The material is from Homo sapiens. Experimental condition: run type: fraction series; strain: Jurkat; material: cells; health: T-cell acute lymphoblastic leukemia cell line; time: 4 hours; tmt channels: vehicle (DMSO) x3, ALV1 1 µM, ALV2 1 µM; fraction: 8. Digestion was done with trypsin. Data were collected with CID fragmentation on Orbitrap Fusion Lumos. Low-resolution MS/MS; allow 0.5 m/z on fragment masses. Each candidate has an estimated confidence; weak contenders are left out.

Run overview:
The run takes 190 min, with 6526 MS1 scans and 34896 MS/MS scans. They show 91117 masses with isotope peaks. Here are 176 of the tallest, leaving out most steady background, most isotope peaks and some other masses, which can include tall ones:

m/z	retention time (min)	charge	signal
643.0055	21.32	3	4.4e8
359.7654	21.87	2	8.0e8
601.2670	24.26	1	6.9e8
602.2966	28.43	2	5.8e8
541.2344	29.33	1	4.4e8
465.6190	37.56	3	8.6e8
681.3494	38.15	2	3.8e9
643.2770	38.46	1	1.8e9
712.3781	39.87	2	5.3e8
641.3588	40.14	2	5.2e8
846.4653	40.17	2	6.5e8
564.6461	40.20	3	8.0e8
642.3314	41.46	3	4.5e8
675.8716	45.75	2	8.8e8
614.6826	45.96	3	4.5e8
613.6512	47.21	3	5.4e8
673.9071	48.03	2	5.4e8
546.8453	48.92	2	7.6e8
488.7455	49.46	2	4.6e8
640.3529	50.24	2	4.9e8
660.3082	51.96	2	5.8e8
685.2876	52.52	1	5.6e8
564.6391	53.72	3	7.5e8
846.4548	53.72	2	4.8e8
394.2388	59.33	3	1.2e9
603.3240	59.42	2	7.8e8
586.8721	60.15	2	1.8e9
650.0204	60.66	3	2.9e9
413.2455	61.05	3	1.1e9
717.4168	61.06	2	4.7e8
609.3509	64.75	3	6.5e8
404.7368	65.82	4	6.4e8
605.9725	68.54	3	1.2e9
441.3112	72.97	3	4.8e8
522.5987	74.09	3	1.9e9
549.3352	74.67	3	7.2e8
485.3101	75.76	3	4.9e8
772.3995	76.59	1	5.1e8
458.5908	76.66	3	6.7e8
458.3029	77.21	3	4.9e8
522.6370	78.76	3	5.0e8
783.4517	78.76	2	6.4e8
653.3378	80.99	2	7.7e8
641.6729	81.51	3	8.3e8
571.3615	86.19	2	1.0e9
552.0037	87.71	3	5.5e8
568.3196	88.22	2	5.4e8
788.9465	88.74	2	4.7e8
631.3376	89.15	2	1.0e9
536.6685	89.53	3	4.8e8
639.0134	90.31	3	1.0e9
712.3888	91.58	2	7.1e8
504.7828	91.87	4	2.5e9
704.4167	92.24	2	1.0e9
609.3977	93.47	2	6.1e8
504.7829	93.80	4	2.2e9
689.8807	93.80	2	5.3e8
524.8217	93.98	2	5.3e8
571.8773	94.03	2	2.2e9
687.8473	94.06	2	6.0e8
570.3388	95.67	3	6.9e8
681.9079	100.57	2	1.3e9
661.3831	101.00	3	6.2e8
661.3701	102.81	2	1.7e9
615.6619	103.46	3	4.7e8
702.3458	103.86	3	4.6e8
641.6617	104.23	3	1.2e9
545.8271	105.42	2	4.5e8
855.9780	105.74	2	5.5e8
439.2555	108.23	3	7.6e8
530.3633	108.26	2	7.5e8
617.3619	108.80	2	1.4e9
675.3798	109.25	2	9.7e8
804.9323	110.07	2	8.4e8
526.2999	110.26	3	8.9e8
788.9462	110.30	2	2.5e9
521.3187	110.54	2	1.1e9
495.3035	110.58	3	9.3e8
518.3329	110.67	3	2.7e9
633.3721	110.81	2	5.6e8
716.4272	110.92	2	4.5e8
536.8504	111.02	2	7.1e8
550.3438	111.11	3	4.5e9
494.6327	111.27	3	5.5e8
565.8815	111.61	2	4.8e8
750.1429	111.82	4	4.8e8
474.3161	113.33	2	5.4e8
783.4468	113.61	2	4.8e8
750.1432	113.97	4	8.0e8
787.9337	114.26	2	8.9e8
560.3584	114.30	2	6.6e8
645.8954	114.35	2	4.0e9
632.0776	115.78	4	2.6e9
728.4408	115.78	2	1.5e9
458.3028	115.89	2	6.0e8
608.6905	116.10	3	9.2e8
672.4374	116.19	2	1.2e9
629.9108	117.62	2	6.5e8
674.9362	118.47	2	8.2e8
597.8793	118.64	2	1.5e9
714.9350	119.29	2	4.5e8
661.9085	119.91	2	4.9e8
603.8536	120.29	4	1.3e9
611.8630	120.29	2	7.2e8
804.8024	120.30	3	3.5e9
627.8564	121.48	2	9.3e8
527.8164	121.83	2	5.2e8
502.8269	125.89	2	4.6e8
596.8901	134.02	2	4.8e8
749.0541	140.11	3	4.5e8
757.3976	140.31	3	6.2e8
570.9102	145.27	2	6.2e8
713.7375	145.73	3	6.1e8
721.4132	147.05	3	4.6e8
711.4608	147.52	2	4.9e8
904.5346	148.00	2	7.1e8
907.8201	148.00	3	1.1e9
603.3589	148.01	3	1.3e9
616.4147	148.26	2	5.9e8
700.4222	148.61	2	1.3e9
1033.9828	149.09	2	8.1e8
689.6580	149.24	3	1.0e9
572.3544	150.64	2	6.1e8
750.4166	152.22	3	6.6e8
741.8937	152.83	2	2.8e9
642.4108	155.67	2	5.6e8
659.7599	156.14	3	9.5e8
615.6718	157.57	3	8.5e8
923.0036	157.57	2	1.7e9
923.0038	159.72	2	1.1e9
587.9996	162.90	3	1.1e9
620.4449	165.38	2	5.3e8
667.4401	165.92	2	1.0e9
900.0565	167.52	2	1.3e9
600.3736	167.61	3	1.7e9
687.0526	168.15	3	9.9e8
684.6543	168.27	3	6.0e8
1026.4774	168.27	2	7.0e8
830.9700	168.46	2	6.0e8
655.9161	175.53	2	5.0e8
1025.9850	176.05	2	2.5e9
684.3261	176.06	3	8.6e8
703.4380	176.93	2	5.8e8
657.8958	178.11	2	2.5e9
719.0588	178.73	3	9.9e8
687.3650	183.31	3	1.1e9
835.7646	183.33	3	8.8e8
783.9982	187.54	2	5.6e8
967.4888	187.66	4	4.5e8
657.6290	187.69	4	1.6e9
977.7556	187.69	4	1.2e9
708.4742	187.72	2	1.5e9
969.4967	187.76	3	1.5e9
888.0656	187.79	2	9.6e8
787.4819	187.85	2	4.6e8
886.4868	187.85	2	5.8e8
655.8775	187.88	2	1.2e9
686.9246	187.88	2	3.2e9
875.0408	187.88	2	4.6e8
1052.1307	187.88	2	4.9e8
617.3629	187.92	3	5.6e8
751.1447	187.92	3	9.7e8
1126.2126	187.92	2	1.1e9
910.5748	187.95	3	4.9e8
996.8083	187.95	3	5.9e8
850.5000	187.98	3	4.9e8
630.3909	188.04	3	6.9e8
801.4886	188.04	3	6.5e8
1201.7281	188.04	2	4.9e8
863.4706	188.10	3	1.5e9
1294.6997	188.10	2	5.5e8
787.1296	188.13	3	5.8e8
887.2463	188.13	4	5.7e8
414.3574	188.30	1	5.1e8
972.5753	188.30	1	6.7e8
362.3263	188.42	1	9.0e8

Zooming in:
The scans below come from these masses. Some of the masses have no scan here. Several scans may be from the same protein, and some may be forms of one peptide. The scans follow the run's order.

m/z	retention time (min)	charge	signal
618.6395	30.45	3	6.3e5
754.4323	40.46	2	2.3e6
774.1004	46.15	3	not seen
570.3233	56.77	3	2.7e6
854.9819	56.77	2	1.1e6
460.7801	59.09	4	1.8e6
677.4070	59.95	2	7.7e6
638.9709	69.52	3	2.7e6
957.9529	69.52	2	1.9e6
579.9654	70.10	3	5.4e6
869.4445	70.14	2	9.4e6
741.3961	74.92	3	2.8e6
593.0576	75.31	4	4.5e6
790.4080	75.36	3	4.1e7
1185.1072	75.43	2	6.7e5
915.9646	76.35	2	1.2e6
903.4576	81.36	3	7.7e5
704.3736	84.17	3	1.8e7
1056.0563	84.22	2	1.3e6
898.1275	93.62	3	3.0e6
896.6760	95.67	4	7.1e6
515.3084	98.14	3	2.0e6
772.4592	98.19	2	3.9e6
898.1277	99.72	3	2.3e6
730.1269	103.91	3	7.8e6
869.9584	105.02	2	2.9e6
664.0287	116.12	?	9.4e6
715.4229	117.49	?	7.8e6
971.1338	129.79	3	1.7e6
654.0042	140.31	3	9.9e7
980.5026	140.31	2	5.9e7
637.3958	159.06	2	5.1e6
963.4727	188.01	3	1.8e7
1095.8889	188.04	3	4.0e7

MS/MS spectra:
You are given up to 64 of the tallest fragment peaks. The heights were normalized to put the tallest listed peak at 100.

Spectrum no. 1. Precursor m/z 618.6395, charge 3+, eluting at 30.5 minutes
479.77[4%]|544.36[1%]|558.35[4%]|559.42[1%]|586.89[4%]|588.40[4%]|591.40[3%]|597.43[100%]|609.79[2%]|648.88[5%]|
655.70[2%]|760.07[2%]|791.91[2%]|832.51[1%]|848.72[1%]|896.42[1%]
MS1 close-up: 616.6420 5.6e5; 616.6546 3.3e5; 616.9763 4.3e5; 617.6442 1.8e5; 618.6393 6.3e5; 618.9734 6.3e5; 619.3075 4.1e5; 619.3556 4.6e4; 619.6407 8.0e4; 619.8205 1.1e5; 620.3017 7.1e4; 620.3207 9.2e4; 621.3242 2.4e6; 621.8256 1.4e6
Call: [TMT6plex]-M[Oxidation]GSIFDREDQASPR
Assignment confidence: 90%
Lower-ranked matches: n/a
Protein: Smoothelin (SMTN, P53814)
Fragment assignments:
y5+ 558.35
y8++ 479.77
b8++ 591.40
b9++ 648.88
y5+ isotope 559.42

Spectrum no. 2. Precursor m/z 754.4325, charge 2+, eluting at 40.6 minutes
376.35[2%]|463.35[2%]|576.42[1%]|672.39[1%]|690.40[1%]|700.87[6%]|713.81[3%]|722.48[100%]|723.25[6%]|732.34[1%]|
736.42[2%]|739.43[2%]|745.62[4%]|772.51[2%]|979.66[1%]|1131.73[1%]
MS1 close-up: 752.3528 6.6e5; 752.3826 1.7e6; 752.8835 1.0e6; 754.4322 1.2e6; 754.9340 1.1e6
Call: [TMT6plex]-M[Oxidation]ANSSPVLSK[TMT6plex]
Assignment confidence: 90%
Lower-ranked matches: n/a
Protein: Pre-mRNA-splicing factor CWC25 homolog (CWC25, Q9NXE8)
Fragment assignments:
y1+ 376.35
y2+ 463.35
y3+ 576.42
y5+ 772.51
b5+ 736.42
parent-H2O++ 745.62

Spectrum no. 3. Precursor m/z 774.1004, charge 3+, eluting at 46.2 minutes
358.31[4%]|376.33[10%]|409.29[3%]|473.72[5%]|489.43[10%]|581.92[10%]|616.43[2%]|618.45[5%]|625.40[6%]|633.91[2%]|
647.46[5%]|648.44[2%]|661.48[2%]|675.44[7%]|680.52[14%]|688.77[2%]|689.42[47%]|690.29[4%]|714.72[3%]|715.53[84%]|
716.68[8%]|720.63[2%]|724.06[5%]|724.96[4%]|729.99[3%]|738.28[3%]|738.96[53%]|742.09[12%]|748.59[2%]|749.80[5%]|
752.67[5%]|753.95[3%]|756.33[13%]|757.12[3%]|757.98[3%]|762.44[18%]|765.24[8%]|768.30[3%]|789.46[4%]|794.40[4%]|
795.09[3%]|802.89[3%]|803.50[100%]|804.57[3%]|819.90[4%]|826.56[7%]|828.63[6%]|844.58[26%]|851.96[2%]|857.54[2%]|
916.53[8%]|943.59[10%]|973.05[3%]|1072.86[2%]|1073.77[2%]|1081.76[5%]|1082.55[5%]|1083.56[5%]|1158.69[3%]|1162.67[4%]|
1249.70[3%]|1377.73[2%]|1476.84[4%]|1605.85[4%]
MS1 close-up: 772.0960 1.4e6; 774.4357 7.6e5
Call: [TMT6plex]-K[TMT6plex]TEESESQVEPEIK[TMT6plex]
Assignment confidence: 99%
Lower-ranked matches: n/a
Protein: Sentrin-specific protease 6 (SENP6, Q9GZR1)
Fragment assignments:
y1+ 376.33
y2+ 489.43
y3+ 618.45
y4+ 715.53
y5+ 844.58
y6+ 943.59
y8+ 1158.69
y11++ 752.67
b3++ 409.29
b6+ 1162.67
b6++ 581.92
b7+ 1249.70
b7++ 625.40
b8+ 1377.73
b8++ 689.42
b9+ 1476.84
b9++ 738.96
b10+ 1605.85
b10++ 803.50
b11++ 851.96
b12++ 916.53
b13++ 973.05
y5-H2O+ 826.56
b8-H2O++ 680.52
b9-H2O++ 729.99
y4+ isotope 716.68

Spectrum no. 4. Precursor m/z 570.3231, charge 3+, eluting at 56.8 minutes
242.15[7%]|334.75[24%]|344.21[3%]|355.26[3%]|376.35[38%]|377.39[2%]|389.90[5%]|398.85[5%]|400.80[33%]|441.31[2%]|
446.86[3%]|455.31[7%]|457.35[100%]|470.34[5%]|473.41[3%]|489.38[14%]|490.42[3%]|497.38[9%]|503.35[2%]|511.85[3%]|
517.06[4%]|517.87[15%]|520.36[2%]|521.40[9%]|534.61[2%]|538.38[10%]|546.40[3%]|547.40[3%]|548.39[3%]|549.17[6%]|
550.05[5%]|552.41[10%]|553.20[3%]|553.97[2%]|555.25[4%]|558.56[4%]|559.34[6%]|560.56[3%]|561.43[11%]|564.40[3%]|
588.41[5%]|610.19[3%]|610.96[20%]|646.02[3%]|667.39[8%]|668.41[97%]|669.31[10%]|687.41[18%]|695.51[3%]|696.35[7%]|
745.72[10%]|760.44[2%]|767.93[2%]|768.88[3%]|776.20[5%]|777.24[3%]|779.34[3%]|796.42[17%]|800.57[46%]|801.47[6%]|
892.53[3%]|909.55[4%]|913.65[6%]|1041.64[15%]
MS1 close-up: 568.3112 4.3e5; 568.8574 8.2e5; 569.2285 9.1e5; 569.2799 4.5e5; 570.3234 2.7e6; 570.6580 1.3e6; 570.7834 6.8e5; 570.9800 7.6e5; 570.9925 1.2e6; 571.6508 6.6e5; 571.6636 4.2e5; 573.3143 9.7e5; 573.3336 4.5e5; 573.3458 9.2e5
Call: [TMT6plex]-QTEVLLQPNPNAR
Assignment confidence: 99%
Lower-ranked matches: n/a
Protein: Endophilin-B1 (SH3GLB1, Q9Y371)
Fragment assignments:
y6+ 668.41
y6++ 334.75
y7+ 796.42
y7++ 398.85
y8+ 909.55
y8++ 455.31
y9++ 511.85
y10++ 561.43
b3+ 588.41
b4+ 687.41
b5+ 800.57
b5++ 400.80
b6+ 913.65
b7+ 1041.64
b7++ 521.40
b12++ 767.93
y8-NH3+ 892.53
y12-H2O++ 667.39
b2-H2O+ 441.31
y4+ or b6++ 457.35
y6+ isotope 669.31
b5+ isotope 801.47

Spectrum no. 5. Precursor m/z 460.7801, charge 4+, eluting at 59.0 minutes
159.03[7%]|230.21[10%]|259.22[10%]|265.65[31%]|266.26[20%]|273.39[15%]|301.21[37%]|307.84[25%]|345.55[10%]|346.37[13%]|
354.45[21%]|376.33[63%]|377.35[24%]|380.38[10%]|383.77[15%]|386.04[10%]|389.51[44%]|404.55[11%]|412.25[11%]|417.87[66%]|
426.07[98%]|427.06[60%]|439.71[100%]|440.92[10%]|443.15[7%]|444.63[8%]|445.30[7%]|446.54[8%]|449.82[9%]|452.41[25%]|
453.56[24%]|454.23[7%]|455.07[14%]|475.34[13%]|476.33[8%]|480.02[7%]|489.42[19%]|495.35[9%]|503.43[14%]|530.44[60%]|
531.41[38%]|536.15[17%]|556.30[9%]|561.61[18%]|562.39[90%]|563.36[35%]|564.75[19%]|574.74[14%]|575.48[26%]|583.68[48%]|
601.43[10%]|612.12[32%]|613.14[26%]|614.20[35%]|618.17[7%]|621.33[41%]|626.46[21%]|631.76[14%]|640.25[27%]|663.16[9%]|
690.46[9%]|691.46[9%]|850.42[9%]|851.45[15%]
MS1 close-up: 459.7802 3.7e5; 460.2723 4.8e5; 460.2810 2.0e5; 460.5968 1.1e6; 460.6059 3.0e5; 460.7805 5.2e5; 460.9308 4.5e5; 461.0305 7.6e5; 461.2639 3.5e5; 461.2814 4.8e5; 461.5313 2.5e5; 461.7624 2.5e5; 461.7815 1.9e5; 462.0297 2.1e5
Call: [TMT6plex]-RLDRPPSNIWK[TMT6plex]
Assignment confidence: 95%
Lower-ranked matches: n/a
Protein: Chromodomain-helicase-DNA-binding protein 9 (CHD9, Q3L8U1)
Fragment assignments:
y1+ 376.33
y2+ 562.39
y7++ 536.15
y8++ 614.20
b3++ 307.84
b8++ 583.68
b8+++ 389.51
b9++ 640.25
immonium W 159.03
y2+ isotope 563.36

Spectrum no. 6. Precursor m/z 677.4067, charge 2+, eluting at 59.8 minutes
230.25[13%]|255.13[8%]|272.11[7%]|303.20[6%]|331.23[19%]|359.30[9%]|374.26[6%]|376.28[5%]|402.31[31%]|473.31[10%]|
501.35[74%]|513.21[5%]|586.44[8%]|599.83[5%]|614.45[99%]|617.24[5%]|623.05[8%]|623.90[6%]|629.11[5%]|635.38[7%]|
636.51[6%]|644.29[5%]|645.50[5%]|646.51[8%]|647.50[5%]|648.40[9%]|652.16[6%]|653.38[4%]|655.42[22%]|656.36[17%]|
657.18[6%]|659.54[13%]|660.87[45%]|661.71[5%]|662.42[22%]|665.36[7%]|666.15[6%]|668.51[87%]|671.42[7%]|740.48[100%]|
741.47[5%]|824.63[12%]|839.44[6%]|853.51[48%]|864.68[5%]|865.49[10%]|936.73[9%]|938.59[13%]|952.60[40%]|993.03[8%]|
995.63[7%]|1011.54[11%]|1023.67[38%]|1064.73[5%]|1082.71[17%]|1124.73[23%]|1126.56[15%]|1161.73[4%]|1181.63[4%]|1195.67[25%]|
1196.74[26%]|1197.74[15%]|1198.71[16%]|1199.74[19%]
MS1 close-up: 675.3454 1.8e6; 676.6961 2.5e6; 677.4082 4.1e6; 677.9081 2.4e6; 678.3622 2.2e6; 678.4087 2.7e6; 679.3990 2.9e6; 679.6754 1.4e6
Call: [TMT6plex]-TAVIPINGSPR
Assignment confidence: 99%
Lower-ranked matches: n/a
Protein: Retinoblastoma-associated protein (RB1, P06400)
Fragment assignments:
y2+ 272.11
y3+ 359.30
y7+ 740.48
y8+ 853.51
y9+ 952.60
y10+ 1023.67
b1+ 331.23
b2+ 402.31
b3+ 501.35
b4+ 614.45
b6+ 824.63
b7+ 938.59
b8+ 995.63
b9+ 1082.71
y2-NH3+ 255.13
y5-NH3+ 513.21
b9-H2O+ 1064.73
b10-H2O+ 1161.73
a1+ 303.20
a2+ 374.26
a3+ 473.31
a4+ 586.44
parent-H2O++ 668.51
y7+ isotope 741.47

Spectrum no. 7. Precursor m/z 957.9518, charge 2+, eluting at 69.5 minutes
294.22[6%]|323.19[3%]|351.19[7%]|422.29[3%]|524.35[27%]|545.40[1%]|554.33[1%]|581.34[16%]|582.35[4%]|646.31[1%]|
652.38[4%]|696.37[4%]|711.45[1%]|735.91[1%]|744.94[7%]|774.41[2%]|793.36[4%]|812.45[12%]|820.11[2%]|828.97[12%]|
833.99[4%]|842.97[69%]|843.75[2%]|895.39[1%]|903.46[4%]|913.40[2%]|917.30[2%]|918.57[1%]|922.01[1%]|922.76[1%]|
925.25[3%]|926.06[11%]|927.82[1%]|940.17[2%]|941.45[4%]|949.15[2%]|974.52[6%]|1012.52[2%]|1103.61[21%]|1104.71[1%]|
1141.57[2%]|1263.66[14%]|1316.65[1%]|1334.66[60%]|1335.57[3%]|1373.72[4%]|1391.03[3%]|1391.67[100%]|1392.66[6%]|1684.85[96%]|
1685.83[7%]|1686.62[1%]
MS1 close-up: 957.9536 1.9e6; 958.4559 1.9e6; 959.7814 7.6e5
Call: [TMT6plex]-VTDTQEAEC[Carbamidomethyl]AGPPVPD
Assignment confidence: 99%
Lower-ranked matches: n/a
Protein: Tetratricopeptide repeat protein 1 (TTC1, Q99614)
Fragment assignments:
y5+ 524.35
y6+ 581.34
y7+ 652.38
y8+ 812.45
y9+ 941.45
b3+ 545.40
b5+ 774.41
b6+ 903.46
b7+ 974.52
b8+ 1103.61
b9+ 1263.66
b10+ 1334.66
b11+ 1391.67
b14+ 1684.85
b10-H2O+ 1316.65
b11-H2O+ 1373.72
y6+ isotope 582.35
b8+ isotope 1104.71
b10+ isotope 1335.57
b11+ isotope 1392.66
b14+ isotope 1685.83

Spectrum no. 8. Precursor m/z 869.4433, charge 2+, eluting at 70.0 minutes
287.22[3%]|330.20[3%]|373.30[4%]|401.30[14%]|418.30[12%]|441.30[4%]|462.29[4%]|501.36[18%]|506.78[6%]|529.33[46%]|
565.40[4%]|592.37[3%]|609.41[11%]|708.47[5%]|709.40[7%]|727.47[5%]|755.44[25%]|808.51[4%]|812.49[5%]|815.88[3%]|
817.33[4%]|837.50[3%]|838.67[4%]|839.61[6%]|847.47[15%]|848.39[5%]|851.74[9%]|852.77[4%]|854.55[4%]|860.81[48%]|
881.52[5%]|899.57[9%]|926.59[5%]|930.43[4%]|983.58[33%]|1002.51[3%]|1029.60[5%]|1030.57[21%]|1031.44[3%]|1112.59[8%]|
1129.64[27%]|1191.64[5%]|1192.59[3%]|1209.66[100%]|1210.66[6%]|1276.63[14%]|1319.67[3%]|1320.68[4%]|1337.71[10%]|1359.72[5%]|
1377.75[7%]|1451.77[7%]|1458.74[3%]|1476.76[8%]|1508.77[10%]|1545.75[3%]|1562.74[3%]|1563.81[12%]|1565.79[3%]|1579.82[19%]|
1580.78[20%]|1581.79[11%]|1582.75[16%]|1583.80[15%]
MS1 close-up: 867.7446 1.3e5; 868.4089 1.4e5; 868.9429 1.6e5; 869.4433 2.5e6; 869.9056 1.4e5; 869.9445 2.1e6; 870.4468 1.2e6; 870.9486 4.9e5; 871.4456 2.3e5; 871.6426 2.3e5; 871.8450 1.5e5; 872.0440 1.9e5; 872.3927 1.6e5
Call: [TMT6plex]-GNQPEGSMVFTVSR
Assignment confidence: 99%
Lower-ranked matches: n/a
Protein: E3 ubiquitin-protein ligase DTX3L (DTX3L, Q8TDB6)
Fragment assignments:
y4+ 462.29
y6+ 708.47
y7+ 839.61
y8+ 926.59
y9+ 983.58
y10+ 1112.59
y11+ 1209.66
y12+ 1337.71
y13+ 1451.77
b1+ 287.22
b2+ 401.30
b3+ 529.33
b5+ 755.44
b6+ 812.49
b7+ 899.57
b8+ 1030.57
b9+ 1129.64
b10+ 1276.63
b11+ 1377.75
b12+ 1476.76
b13+ 1563.81
y5-NH3+ 592.37
y11-H2O+ 1191.64
y12-H2O+ 1319.67
y12-NH3+ 1320.68
b7-H2O+ 881.52
b11-H2O+ 1359.72
b12-H2O+ 1458.74
b13-H2O+ 1545.75
a2+ 373.30
a3+ 501.36
a5+ 727.47
a8+ 1002.51
y5+ or b4-NH3+ 609.41
parent-H2O++ 860.81
b8+ isotope 1031.44
y11+ isotope 1210.66

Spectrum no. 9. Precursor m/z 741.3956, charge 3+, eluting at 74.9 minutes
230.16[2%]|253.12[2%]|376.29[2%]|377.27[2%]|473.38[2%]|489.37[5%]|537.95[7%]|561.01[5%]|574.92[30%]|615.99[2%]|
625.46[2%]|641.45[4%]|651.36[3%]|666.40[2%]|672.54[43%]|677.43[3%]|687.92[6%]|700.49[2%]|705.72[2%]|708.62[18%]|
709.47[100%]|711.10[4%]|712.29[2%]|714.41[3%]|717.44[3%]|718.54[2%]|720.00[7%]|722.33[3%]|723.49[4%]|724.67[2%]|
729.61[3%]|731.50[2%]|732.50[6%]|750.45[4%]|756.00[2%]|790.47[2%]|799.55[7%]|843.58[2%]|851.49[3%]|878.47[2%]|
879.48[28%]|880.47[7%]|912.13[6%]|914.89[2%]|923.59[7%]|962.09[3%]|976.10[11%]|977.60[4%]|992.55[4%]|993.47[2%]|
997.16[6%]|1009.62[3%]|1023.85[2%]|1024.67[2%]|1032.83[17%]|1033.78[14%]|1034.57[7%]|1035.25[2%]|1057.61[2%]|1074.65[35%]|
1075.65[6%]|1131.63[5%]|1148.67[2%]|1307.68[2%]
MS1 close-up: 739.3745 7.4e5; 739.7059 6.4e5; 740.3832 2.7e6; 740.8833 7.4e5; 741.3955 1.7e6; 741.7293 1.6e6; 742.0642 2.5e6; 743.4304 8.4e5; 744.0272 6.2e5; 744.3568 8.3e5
Call: [TMT6plex]-FC[Carbamidomethyl]NVELRPPPASPQQPR
Assignment confidence: 99%
Lower-ranked matches: n/a
Protein: cGMP-inhibited 3',5'-cyclic phosphodiesterase 3B (PDE3B, Q13370)
Fragment assignments:
y5+ 625.46
y9+ 977.60
y9++ 489.37
y10+ 1074.65
y10++ 537.95
y12++ 672.54
y15++ 843.58
y16++ 923.59
b1+ 377.27
b3+ 651.36
b4+ 750.45
b5+ 879.48
b6+ 992.55
b7+ 1148.67
b7++ 574.92
b12++ 799.55
b14++ 912.13
b15++ 976.10
b16++ 1024.67
b4-H2O+ 732.50
b7-NH3+ 1131.63
b6+ isotope 993.47
y10+ isotope 1075.65

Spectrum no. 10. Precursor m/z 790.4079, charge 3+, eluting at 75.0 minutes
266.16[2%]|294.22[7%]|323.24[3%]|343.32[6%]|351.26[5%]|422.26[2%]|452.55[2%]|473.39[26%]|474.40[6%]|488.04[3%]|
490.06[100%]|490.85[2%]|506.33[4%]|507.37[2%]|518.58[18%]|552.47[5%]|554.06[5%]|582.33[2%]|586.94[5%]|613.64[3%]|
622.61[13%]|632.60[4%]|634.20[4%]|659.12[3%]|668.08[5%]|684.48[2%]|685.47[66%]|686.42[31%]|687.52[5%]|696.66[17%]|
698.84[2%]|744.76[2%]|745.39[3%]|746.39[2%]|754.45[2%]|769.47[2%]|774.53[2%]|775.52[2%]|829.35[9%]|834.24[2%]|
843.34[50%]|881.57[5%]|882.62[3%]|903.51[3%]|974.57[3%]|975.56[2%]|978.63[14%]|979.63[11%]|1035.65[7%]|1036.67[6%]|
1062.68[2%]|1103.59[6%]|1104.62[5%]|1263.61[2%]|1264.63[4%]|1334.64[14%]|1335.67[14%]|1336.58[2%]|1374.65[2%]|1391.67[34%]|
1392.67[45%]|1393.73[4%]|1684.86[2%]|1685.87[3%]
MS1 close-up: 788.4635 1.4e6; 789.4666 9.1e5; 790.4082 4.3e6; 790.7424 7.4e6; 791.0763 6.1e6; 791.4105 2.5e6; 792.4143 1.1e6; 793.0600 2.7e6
Compared with scan 7, this peptide measures about 454.31 Da heavier. Recurring here: that scan's b5+, b6+, b7+, b8+, b9+, b10+, b11+ and b14+. Shifted by that mass: scan 7's y5+ to 978.63 (y7+ here), y6+ to 1035.65 (y8+ here).
Call: [TMT6plex]-VTDTQEAEC[Carbamidomethyl]AGPPVPDPK[TMT6plex]
Assignment confidence: 99%
Lower-ranked matches: n/a
Protein: Tetratricopeptide repeat protein 1 (TTC1, Q99614)
Fragment assignments:
y2+ 473.39
y4+ 685.47
y4++ 343.32
y6+ 881.57
y7+ 978.63
y7++ 490.06
y8+ 1035.65
y8++ 518.58
y9++ 554.06
b5+ 774.53
b6+ 903.51
b7+ 974.57
b8+ 1103.59
b9+ 1263.61
b9++ 632.60
b10+ 1334.64
b10++ 668.08
b11+ 1391.67
b11++ 696.66
b14+ 1684.86
b14++ 843.34
y2+ isotope 474.40
y4+ isotope 686.42
y7+ isotope 979.63
b8+ isotope 1104.62
b10+ isotope 1335.67

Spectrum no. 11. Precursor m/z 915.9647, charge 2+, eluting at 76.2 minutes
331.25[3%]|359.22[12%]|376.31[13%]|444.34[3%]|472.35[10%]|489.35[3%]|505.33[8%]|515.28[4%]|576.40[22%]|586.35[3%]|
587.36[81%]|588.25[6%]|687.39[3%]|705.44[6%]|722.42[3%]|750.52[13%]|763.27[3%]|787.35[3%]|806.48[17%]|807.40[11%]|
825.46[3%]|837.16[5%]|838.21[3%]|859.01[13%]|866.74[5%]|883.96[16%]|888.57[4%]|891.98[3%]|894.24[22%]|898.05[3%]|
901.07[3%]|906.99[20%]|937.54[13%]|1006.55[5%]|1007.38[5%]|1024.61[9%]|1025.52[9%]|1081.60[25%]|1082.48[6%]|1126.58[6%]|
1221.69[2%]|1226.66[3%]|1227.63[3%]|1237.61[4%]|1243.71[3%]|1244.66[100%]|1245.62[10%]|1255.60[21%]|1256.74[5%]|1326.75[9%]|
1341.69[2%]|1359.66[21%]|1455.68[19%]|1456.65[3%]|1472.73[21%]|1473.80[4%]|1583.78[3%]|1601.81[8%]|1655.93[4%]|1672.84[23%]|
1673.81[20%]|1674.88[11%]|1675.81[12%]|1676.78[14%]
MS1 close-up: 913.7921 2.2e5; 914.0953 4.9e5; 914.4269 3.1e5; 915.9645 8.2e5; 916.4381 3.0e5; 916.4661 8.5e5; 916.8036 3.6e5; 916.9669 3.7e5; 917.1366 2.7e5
Call: [TMT6plex]-ELDYGSMTEAEK[TMT6plex]
Assignment confidence: 99%
Lower-ranked matches: n/a
Protein: Serine/threonine-protein kinase Nek2 (NEK2, P51955)
Fragment assignments:
y1+ 376.31
y2+ 505.33
y3+ 576.40
y4+ 705.44
y5+ 806.48
y6+ 937.54
y7+ 1024.61
y8+ 1081.60
y9+ 1244.66
y10+ 1359.66
y11+ 1472.73
b1+ 359.22
b2+ 472.35
b3+ 587.36
b4+ 750.52
b5+ 807.40
b7+ 1025.52
b8+ 1126.58
b9+ 1255.60
b10+ 1326.75
b11+ 1455.68
y4-H2O+ 687.39
y7-H2O+ 1006.55
y9-H2O+ 1226.66
y10-H2O+ 1341.69
b9-H2O+ 1237.61
a1+ 331.25
a2+ 444.34
a4+ 722.42
parent-H2O++ 906.99
b3+ isotope 588.25
y8+ isotope 1082.48
y9+ isotope 1245.62
b9+ isotope 1256.74
b11+ isotope 1456.65
y11+ isotope 1473.80

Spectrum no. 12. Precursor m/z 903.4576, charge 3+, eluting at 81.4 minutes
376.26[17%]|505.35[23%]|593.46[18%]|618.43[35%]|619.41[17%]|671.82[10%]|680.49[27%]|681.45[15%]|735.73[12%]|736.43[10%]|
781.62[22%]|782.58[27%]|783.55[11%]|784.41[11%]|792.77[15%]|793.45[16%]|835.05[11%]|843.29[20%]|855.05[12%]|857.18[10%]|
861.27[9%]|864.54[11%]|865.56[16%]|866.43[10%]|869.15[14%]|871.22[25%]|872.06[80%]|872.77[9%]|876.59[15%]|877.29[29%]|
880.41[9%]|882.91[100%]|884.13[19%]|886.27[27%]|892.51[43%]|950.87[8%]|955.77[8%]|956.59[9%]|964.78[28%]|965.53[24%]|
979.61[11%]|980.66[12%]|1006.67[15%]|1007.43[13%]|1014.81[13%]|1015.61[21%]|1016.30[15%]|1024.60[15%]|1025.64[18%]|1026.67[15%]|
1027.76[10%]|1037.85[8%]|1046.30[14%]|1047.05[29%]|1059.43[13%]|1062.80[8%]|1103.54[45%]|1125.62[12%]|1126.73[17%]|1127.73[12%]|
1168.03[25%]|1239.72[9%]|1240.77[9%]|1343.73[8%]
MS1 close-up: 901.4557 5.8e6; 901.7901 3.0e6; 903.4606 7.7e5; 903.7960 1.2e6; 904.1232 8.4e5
Call: [TMT6plex]-LHISPSN[Deamidated]M[Oxidation]TNQNTNEYLEK[TMT6plex]
Assignment confidence: 90%
Lower-ranked matches: n/a
Protein: Histone deacetylase 1 (HDAC1, Q13547)
Fragment assignments:
y1+ 376.26
y2+ 505.35
y3+ 618.43
y4+ 781.62
y6+ 1024.60
y7+ 1125.62
y8+ 1239.72
y12++ 865.56
b3+ 593.46
b4+ 680.49
b6+ 864.54
b7+ 979.61
b8+ 1126.73
b12++ 792.77
b13++ 843.29
b15++ 964.78
b16++ 1046.30
y5-H2O+ 892.51
b15-H2O++ 955.77
y3+ isotope 619.41
b4+ isotope 681.45
b8+ isotope 1127.73
y8+ isotope 1240.77

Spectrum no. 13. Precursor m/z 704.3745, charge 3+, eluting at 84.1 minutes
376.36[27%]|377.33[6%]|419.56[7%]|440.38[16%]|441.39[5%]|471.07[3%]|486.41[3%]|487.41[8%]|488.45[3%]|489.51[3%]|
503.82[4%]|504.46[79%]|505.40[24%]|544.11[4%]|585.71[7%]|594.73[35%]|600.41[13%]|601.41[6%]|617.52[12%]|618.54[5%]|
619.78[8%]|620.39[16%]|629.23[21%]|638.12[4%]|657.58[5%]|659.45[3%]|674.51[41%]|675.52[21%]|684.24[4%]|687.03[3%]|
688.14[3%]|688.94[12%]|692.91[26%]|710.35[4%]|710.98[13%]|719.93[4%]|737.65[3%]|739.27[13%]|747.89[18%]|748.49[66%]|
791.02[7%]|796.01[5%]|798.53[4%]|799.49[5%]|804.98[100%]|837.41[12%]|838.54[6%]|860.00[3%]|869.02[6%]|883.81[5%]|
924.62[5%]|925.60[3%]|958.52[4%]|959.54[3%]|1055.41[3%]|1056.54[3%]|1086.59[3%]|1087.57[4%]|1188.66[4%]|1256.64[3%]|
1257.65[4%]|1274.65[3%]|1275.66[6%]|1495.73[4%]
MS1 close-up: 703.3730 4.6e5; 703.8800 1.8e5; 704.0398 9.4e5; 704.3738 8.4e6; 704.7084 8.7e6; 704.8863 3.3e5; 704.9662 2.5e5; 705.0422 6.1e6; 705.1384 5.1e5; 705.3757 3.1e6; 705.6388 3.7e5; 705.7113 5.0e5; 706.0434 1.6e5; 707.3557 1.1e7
Call: [TMT6plex]-PIC[Carbamidomethyl]PTC[Carbamidomethyl]QTSYGIQK[TMT6plex]
Assignment confidence: 99%
Lower-ranked matches: n/a
Protein: E3 ubiquitin-protein ligase DTX3L (DTX3L, Q8TDB6)
Fragment assignments:
y1+ 376.36
y2+ 504.46
y3+ 617.52
y4+ 674.51
y5+ 837.41
y6+ 924.62
b2+ 440.38
b3+ 600.41
b5+ 798.53
b6+ 958.52
b7+ 1086.59
b8++ 594.73
b9+ 1274.65
b9++ 638.12
b11++ 747.89
y2-H2O+ 486.41
y2-NH3+ 487.41
b9-H2O+ 1256.64
b9-NH3+ 1257.65
y1+ isotope 377.33
b2+ isotope 441.39
y2-NH3+ isotope 488.45
y2+ isotope 505.40
b3+ isotope 601.41
y3+ isotope 618.54
y4+ isotope 675.52
y5+ isotope 838.54
y6+ isotope 925.60
b6+ isotope 959.54

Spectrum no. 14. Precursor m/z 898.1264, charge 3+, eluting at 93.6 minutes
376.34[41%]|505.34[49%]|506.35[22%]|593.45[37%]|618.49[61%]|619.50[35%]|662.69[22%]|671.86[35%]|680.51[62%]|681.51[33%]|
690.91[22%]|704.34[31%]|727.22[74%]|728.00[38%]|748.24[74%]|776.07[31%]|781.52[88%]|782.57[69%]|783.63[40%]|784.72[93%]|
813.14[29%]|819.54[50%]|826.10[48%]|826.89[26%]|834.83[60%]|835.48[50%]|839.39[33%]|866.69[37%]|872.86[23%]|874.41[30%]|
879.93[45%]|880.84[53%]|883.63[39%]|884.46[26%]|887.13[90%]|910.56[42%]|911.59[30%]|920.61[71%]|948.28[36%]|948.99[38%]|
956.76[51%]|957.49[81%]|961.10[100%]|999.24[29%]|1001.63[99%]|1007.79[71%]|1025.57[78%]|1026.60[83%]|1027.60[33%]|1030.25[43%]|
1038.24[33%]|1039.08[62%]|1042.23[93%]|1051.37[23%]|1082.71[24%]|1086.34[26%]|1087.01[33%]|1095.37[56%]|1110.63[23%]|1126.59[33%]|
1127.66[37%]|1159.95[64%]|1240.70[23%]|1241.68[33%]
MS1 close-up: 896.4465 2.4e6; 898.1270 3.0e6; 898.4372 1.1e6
Relative to scan 12, the neutral mass is about 15.99 Da lighter. Recurring here: that scan's b3+, b4+, y1+, y2+, y3+ and y4+. Moved by the same mass, divided by the ion's charge: that scan's b15++ to 956.76, b16++ to 1038.24.
Call: [TMT6plex]-LHISPSNMTNQNTN[Deamidated]EYLEK[TMT6plex]
Assignment confidence: 95%
Lower-ranked matches: n/a
Protein: Histone deacetylase 1 (HDAC1, Q13547)
Fragment assignments:
y1+ 376.34
y2+ 505.34
y3+ 618.49
y4+ 781.52
y5+ 910.56
y6+ 1025.57
y7+ 1126.59
y8+ 1240.70
b3+ 593.45
b4+ 680.51
b10++ 662.69
b11++ 727.22
b15++ 956.76
b16++ 1038.24
y2+ isotope 506.35
b4+ isotope 681.51
y5+ isotope 911.59

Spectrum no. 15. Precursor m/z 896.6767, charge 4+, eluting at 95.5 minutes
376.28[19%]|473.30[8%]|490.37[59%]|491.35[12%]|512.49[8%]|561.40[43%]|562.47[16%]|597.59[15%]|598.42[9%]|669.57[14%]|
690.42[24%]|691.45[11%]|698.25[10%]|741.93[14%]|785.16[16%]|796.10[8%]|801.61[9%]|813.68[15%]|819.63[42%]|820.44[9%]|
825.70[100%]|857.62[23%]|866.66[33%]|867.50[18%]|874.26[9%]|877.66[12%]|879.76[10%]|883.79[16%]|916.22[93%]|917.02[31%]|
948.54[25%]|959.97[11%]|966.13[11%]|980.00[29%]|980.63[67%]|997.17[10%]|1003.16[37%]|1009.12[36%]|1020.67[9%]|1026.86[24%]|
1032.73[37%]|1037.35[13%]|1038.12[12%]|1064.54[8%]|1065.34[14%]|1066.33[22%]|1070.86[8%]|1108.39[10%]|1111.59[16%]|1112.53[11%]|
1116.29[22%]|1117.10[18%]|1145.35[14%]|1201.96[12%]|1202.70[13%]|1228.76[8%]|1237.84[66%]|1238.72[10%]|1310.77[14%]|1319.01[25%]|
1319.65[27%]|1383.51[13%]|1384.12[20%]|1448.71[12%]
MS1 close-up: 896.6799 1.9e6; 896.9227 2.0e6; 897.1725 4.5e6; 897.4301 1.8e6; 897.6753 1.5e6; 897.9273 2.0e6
Call: [TMT6plex]-YC[Carbamidomethyl]GHLYGLGSGSSYVQNGTGNAYEEEANK[TMT6plex]
Assignment confidence: 99%
Lower-ranked matches: n/a
Protein: CCR4-NOT transcription complex subunit 7 (CNOT7, Q9UIV1)
Fragment assignments:
y1+ 376.28
y2+ 490.37
y3+ 561.40
y4+ 690.42
y5+ 819.63
y6+ 948.54
y7+ 1111.59
y14++ 877.66
y28+++ 1064.54
b6++ 512.49
b8++ 597.59
b10++ 669.57
b13++ 785.16
b14++ 866.66
b15++ 916.22
b16++ 980.00
b17++ 1037.35
b19++ 1116.29
b24++ 1383.51
y2-NH3+ 473.30
b10-H2O+ 1319.65
b14-H2O++ 857.62
y2+ isotope 491.35
y3+ isotope 562.47
y4+ isotope 691.45
y5+ isotope 820.44
y7+ isotope 1112.53

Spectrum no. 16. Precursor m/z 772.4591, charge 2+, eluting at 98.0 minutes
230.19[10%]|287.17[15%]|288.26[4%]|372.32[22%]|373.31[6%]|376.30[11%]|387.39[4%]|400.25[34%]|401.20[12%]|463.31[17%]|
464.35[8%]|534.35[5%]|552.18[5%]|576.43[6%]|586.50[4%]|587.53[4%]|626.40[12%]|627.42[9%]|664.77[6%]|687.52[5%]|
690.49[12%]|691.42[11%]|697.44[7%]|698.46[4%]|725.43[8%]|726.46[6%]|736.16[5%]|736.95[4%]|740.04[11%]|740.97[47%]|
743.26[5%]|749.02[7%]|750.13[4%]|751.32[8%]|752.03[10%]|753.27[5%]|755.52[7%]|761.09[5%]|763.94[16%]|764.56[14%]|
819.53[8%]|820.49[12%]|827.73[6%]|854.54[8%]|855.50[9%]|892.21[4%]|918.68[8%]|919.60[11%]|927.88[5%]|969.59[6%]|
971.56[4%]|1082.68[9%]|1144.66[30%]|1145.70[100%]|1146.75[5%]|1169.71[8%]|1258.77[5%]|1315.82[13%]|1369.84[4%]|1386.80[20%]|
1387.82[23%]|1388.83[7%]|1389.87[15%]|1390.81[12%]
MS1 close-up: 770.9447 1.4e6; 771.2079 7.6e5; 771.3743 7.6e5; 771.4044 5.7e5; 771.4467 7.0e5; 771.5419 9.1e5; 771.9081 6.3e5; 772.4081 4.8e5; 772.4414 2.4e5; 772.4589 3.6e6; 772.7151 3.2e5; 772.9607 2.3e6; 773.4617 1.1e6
Call: [TMT6plex]-GLPEVENLSK[TMT6plex]
Assignment confidence: 99%
Lower-ranked matches: n/a
Protein: Retinoblastoma-associated protein (RB1, P06400)
Fragment assignments:
y1+ 376.30
y2+ 463.31
y3+ 576.43
y4+ 690.49
y5+ 819.53
y6+ 918.68
y8+ 1144.66
b1+ 287.17
b2+ 400.25
b4+ 626.40
b5+ 725.43
b6+ 854.54
a2+ 372.32
a5+ 697.44
b2+ isotope 401.20

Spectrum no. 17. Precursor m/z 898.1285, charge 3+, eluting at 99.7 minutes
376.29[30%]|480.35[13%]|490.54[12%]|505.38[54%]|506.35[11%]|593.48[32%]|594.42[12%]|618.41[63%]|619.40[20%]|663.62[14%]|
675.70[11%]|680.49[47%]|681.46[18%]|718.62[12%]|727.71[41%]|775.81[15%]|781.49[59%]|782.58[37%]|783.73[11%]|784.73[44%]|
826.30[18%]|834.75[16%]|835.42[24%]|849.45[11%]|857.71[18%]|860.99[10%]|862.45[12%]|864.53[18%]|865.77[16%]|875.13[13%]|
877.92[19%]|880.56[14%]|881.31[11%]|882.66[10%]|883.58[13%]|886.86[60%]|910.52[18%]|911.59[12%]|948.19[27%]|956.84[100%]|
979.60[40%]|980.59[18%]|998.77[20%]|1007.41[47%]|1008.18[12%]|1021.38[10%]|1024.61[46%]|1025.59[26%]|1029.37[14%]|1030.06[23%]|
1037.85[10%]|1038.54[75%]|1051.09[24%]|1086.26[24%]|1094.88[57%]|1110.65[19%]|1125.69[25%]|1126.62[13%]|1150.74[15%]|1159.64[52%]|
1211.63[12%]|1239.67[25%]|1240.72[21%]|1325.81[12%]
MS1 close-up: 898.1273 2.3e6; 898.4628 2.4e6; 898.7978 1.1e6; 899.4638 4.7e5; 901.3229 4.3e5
Same precursor as scan 14, but 6 min later. A modification may sit on another residue here, which would move the fragments between the two sites. The peaks in common include that scan's b4+, b11++, b15++, y1+, y2+, y3+, y4+ and y5+.
Call: [TMT6plex]-LHISPSN[Deamidated]MTNQNTNEYLEK[TMT6plex]
Assignment confidence: 90%
Lower-ranked matches: n/a
Protein: Histone deacetylase 1 (HDAC1, Q13547)
Fragment assignments:
y1+ 376.29
y2+ 505.38
y3+ 618.41
y4+ 781.49
y5+ 910.52
y6+ 1024.61
y7+ 1125.69
y8+ 1239.67
y12++ 857.71
y15++ 1007.41
b2+ 480.35
b3+ 593.48
b4+ 680.49
b6+ 864.53
b7+ 979.60
b7++ 490.54
b8+ 1110.65
b9+ 1211.63
b10+ 1325.81
b10++ 663.62
b11++ 727.71
b12++ 784.73
b15++ 956.84
b17++ 1094.88
b11-H2O++ 718.62
y2+ isotope 506.35
b3+ isotope 594.42
y3+ isotope 619.40
b4+ isotope 681.46
y4+ isotope 782.58
y5+ isotope 911.59
b7+ isotope 980.59
y6+ isotope 1025.59
y7+ isotope 1126.62
y8+ isotope 1240.72

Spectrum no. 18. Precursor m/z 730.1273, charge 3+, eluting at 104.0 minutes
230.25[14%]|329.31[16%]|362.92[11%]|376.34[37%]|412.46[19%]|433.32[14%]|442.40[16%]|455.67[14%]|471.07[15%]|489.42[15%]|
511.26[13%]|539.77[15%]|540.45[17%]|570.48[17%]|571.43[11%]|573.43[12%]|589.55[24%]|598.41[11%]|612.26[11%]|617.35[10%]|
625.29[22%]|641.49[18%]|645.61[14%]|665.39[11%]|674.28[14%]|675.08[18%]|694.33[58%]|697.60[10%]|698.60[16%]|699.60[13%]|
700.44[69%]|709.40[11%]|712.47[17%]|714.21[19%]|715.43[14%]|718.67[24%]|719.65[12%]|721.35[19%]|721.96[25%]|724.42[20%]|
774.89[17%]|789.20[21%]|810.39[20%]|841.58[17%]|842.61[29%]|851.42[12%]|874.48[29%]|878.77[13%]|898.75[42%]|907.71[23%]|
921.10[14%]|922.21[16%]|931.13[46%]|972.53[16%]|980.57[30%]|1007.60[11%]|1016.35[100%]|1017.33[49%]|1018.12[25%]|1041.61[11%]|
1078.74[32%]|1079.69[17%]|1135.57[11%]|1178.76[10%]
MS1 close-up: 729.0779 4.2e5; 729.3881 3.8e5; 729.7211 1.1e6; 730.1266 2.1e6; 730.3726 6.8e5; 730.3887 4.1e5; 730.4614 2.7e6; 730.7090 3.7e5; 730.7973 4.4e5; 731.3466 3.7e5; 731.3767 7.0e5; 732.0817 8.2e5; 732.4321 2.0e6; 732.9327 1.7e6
Call: [TMT6plex]-VLQATVVAVGSGSK[TMT6plex]GK[TMT6plex]
Assignment confidence: 99%
Lower-ranked matches: n/a
Protein: 10 kDa heat shock protein, mitochondrial (HSPE1, P61604)
Fragment assignments:
y1+ 376.34
y2+ 433.32
y7+ 1078.74
y8++ 589.55
y9++ 625.29
y12++ 774.89
y13++ 810.39
y14++ 874.48
b1+ 329.31
b2+ 442.40
b3+ 570.48
b4+ 641.49
b6+ 841.58
b14++ 878.77
y7+ isotope 1079.69

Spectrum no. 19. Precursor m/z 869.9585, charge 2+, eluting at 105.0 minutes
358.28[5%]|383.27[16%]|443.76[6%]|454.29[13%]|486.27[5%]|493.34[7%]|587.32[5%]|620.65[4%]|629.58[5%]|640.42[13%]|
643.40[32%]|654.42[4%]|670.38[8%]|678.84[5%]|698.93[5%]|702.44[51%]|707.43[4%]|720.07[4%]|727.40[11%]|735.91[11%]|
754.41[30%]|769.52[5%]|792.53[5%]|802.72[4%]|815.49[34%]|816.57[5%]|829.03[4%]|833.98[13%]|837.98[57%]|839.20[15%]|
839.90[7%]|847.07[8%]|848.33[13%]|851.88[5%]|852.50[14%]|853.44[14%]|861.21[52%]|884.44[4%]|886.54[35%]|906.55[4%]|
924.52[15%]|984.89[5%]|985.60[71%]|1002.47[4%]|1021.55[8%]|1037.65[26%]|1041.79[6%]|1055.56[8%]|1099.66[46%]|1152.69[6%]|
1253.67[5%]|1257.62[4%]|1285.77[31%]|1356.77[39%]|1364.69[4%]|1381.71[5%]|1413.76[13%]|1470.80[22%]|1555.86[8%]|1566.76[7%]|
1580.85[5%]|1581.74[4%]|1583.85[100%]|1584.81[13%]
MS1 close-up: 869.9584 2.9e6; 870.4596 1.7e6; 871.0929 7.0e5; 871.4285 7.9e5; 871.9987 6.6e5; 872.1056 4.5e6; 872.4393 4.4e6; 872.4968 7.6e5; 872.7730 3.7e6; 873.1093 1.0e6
Call: [TMT6plex]-QQTDIAVNWAGGLH
Assignment confidence: 99%
Lower-ranked matches: n/a
Protein: Histone deacetylase 1 (HDAC1, Q13547)
Fragment assignments:
y4+ 383.27
y5+ 454.29
y6+ 640.42
y7+ 754.41
y8+ 853.44
y9+ 924.52
y10+ 1037.65
y11+ 1152.69
y12+ 1253.67
y13+ 1381.71
b1+ 358.28
b2+ 486.27
b3+ 587.32
b4+ 702.44
b5+ 815.49
b6+ 886.54
b7+ 985.60
b8+ 1099.66
b9+ 1285.77
b10+ 1356.77
b11+ 1413.76
b12+ 1470.80
b13+ 1583.85
y9-H2O+ 906.55
y13-NH3+ 1364.69
b13-NH3+ 1566.76
a13+ 1555.86
parent-H2O++ 861.21
b5+ isotope 816.57
b13+ isotope 1584.81

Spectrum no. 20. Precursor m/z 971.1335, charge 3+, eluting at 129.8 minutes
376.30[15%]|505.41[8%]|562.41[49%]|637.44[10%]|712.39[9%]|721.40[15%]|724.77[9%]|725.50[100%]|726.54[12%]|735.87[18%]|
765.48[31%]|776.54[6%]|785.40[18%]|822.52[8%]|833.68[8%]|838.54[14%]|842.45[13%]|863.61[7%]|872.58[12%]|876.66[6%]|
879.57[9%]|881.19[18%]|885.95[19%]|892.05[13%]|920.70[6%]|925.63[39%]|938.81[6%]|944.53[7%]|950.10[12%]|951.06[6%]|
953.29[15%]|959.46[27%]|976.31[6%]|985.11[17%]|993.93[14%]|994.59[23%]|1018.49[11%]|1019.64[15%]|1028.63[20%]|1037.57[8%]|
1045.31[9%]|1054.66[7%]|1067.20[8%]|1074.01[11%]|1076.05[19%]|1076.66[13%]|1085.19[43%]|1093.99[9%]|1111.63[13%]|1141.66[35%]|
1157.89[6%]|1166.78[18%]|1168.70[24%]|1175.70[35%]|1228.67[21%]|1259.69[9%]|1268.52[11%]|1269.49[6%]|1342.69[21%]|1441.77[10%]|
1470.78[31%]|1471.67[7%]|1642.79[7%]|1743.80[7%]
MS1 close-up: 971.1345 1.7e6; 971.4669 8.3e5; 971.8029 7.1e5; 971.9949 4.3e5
Call: [TMT6plex]-FM[Oxidation]IQGGDFSNQN[Deamidated]GTGGESIYGEK[TMT6plex]
Assignment confidence: 95%
Lower-ranked matches: n/a
Protein: Peptidyl-prolyl cis-trans isomerase D (PPID, Q08752)
Fragment assignments:
y1+ 376.30
y2+ 505.41
y3+ 562.41
y4+ 725.50
y5+ 838.54
y6+ 925.63
y7+ 1054.66
y8+ 1111.63
y9+ 1168.70
y12+ 1441.77
y12++ 721.40
y13++ 785.40
y14++ 842.45
y15++ 885.95
y16++ 959.46
y19++ 1074.01
b3+ 637.44
b4+ 765.48
b5+ 822.52
b6+ 879.57
b7+ 994.59
b8+ 1141.66
b9+ 1228.67
b10+ 1342.69
b11+ 1470.78
b11++ 735.87
b13+ 1642.79
b14+ 1743.80
b14++ 872.58
b17++ 993.93
b19++ 1093.99
b20++ 1175.70
y12-H2O++ 712.39
y13-H2O++ 776.54
y14-H2O++ 833.68
b14-H2O++ 863.61
b15-H2O++ 892.05
b16-H2O++ 920.70
b17-H2O++ 985.11
b18-H2O++ 1028.63
b19-H2O++ 1085.19
b20-H2O++ 1166.78
b22++ or y22++ 1268.52
y4+ isotope 726.54
b11+ isotope 1471.67

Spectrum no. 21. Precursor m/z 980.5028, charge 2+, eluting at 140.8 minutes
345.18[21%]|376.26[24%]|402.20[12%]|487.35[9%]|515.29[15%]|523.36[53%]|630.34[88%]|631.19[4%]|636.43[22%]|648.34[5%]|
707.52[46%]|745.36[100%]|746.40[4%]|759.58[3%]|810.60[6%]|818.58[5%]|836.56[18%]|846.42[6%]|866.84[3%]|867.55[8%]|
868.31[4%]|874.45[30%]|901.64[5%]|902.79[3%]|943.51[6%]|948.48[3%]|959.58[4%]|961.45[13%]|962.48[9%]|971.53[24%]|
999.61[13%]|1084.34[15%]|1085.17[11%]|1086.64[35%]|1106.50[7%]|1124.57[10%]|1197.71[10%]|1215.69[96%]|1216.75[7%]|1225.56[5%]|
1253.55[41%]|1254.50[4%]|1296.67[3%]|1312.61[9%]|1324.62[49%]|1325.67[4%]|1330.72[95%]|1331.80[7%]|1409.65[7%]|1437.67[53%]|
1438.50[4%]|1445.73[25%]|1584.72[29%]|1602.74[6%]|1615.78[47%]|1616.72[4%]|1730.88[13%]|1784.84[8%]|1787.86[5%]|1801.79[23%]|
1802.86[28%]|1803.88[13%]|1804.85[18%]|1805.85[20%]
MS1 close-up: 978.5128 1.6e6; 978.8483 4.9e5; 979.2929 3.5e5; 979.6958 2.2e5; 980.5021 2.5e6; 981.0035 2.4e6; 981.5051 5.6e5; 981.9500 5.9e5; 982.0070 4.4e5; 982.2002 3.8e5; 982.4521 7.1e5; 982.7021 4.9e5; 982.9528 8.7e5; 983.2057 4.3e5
Call: [TMT6plex]-DGIDDESYEAIFK[TMT6plex]
Assignment confidence: 99%
Lower-ranked matches: n/a
Protein: Histone deacetylase 1 (HDAC1, Q13547)
Fragment assignments:
y1+ 376.26
y2+ 523.36
y3+ 636.43
y4+ 707.52
y5+ 836.56
y6+ 999.61
y7+ 1086.64
y8+ 1215.69
y9+ 1330.72
y10+ 1445.73
y12+ 1615.78
b1+ 345.18
b2+ 402.20
b3+ 515.29
b4+ 630.34
b5+ 745.36
b6+ 874.45
b7+ 961.45
b8+ 1124.57
b9+ 1253.55
b10+ 1324.62
b11+ 1437.67
b12+ 1584.72
y5-H2O+ 818.58
y8-H2O+ 1197.71
y9-H2O+ 1312.61
b7-H2O+ 943.51
b8-H2O+ 1106.50
a3+ 487.35
a6+ 846.42
a9+ 1225.56
a10+ 1296.67
a11+ 1409.65
parent-H2O++ 971.53
b4+ isotope 631.19
b5+ isotope 746.40
b7+ isotope 962.48
y8+ isotope 1216.75
b9+ isotope 1254.50
b10+ isotope 1325.67
y9+ isotope 1331.80
b11+ isotope 1438.50
y12+ isotope 1616.72

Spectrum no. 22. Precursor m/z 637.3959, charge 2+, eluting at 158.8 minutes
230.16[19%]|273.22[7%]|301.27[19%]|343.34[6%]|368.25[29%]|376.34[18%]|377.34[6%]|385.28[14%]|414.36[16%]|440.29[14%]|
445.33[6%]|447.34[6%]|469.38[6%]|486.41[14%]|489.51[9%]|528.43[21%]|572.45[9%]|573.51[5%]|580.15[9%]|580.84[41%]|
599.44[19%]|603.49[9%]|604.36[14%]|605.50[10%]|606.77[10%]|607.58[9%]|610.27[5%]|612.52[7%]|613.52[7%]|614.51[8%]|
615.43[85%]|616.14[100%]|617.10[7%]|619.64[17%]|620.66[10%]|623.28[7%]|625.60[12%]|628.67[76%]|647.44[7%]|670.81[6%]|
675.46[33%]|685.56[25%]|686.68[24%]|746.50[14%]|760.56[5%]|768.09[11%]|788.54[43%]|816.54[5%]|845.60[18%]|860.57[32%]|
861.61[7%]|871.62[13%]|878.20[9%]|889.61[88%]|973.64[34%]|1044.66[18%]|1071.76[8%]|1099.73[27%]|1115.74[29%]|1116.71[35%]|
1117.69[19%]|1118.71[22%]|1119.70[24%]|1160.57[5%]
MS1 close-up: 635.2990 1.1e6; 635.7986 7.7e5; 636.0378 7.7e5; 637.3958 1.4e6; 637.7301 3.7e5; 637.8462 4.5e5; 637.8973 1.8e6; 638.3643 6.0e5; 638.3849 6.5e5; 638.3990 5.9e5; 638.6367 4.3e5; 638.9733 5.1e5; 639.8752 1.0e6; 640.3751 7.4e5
Call: [TMT6plex]-ALNFLTPLR
Assignment confidence: 99%
Lower-ranked matches: n/a
Protein: Endophilin-B1 (SH3GLB1, Q9Y371)
Fragment assignments:
y3+ 385.28
y4+ 486.41
y5+ 599.44
y6+ 746.50
y7+ 860.57
y8+ 973.64
b1+ 301.27
b2+ 414.36
b3+ 528.43
b4+ 675.46
b5+ 788.54
b6+ 889.61
b8+ 1099.73
y3-NH3+ 368.25
y4-NH3+ 469.38
b6-H2O+ 871.62
a1+ 273.22
a4+ 647.44
a5+ 760.56
a8+ 1071.76
parent-H2O++ 628.67

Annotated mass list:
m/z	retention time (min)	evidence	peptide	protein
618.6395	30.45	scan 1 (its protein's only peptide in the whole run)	[TMT6plex]-M[Oxidation]GSIFDREDQASPR	SMTN (rests on one peptide)
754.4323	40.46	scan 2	[TMT6plex]-M[Oxidation]ANSSPVLSK[TMT6plex]	CWC25
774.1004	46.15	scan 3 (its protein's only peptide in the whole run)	[TMT6plex]-K[TMT6plex]TEESESQVEPEIK[TMT6plex]	SENP6 (rests on one peptide)
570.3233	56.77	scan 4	[TMT6plex]-QTEVLLQPNPNAR	SH3GLB1
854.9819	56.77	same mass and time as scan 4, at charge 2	[TMT6plex]-QTEVLLQPNPNAR	SH3GLB1
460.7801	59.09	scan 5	[TMT6plex]-RLDRPPSNIWK[TMT6plex]	CHD9
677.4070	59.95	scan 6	[TMT6plex]-TAVIPINGSPR	RB1
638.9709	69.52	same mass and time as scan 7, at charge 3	[TMT6plex]-VTDTQEAEC[Carbamidomethyl]AGPPVPD	TTC1
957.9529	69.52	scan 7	[TMT6plex]-VTDTQEAEC[Carbamidomethyl]AGPPVPD	TTC1
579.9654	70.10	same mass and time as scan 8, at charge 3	[TMT6plex]-GNQPEGSMVFTVSR	DTX3L
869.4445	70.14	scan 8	[TMT6plex]-GNQPEGSMVFTVSR	DTX3L
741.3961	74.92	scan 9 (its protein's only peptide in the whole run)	[TMT6plex]-FC[Carbamidomethyl]NVELRPPPASPQQPR	PDE3B (rests on one peptide)
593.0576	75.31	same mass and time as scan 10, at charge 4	[TMT6plex]-VTDTQEAEC[Carbamidomethyl]AGPPVPDPK[TMT6plex]	TTC1
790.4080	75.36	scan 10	[TMT6plex]-VTDTQEAEC[Carbamidomethyl]AGPPVPDPK[TMT6plex]	TTC1
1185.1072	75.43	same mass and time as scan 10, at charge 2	[TMT6plex]-VTDTQEAEC[Carbamidomethyl]AGPPVPDPK[TMT6plex]	TTC1
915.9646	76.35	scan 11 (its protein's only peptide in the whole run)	[TMT6plex]-ELDYGSMTEAEK[TMT6plex]	NEK2 (rests on one peptide)
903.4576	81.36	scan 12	[TMT6plex]-LHISPSN[Deamidated]M[Oxidation]TNQNTNEYLEK[TMT6plex]	HDAC1
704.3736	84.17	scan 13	[TMT6plex]-PIC[Carbamidomethyl]PTC[Carbamidomethyl]QTSYGIQK[TMT6plex]	DTX3L
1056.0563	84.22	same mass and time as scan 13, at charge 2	[TMT6plex]-PIC[Carbamidomethyl]PTC[Carbamidomethyl]QTSYGIQK[TMT6plex]	DTX3L
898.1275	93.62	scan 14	[TMT6plex]-LHISPSNMTNQNTN[Deamidated]EYLEK[TMT6plex]	HDAC1
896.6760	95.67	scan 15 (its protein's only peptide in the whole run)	[TMT6plex]-YC[Carbamidomethyl]GHLYGLGSGSSYVQNGTGNAYEEEANK[TMT6plex]	CNOT7 (rests on one peptide)
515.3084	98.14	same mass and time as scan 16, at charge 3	[TMT6plex]-GLPEVENLSK[TMT6plex]	RB1
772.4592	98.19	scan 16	[TMT6plex]-GLPEVENLSK[TMT6plex]	RB1
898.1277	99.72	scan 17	[TMT6plex]-LHISPSN[Deamidated]MTNQNTNEYLEK[TMT6plex]	HDAC1
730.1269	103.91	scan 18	[TMT6plex]-VLQATVVAVGSGSK[TMT6plex]GK[TMT6plex]	HSPE1
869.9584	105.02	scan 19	[TMT6plex]-QQTDIAVNWAGGLH	HDAC1
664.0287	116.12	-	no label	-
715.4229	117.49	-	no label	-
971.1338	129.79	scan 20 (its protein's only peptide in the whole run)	[TMT6plex]-FM[Oxidation]IQGGDFSNQN[Deamidated]GTGGESIYGEK[TMT6plex]	PPID (rests on one peptide)
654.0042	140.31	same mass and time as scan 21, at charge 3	[TMT6plex]-DGIDDESYEAIFK[TMT6plex]	HDAC1
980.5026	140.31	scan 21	[TMT6plex]-DGIDDESYEAIFK[TMT6plex]	HDAC1
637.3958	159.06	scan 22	[TMT6plex]-ALNFLTPLR	SH3GLB1
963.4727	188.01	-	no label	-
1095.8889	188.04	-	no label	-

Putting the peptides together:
- Scans 4 and 22: 2 peptides of Endophilin-B1 (SH3GLB1, Q9Y371). These scans cover residues 62-74 and 140-148 of its 365 residues.
- Scans 6 and 16: 2 peptides of Retinoblastoma-associated protein (RB1, P06400). These scans cover residues 241-251 and 310-319 of its 928 residues.
- Scans 7 and 10: 2 peptides of Tetratricopeptide repeat protein 1 (TTC1, Q99614). These scans cover residues 20-37 of its 292 residues.
- Scans 8 and 13: 2 peptides of E3 ubiquitin-protein ligase DTX3L (DTX3L, Q8TDB6). These scans cover residues 594-621 of its 740 residues.
- Scans 12, 14, 17, 19 and 21: 3 peptides of Histone deacetylase 1 (HDAC1, Q13547). These scans cover residues 127-140, 230-242 and 343-361 of its 482 residues.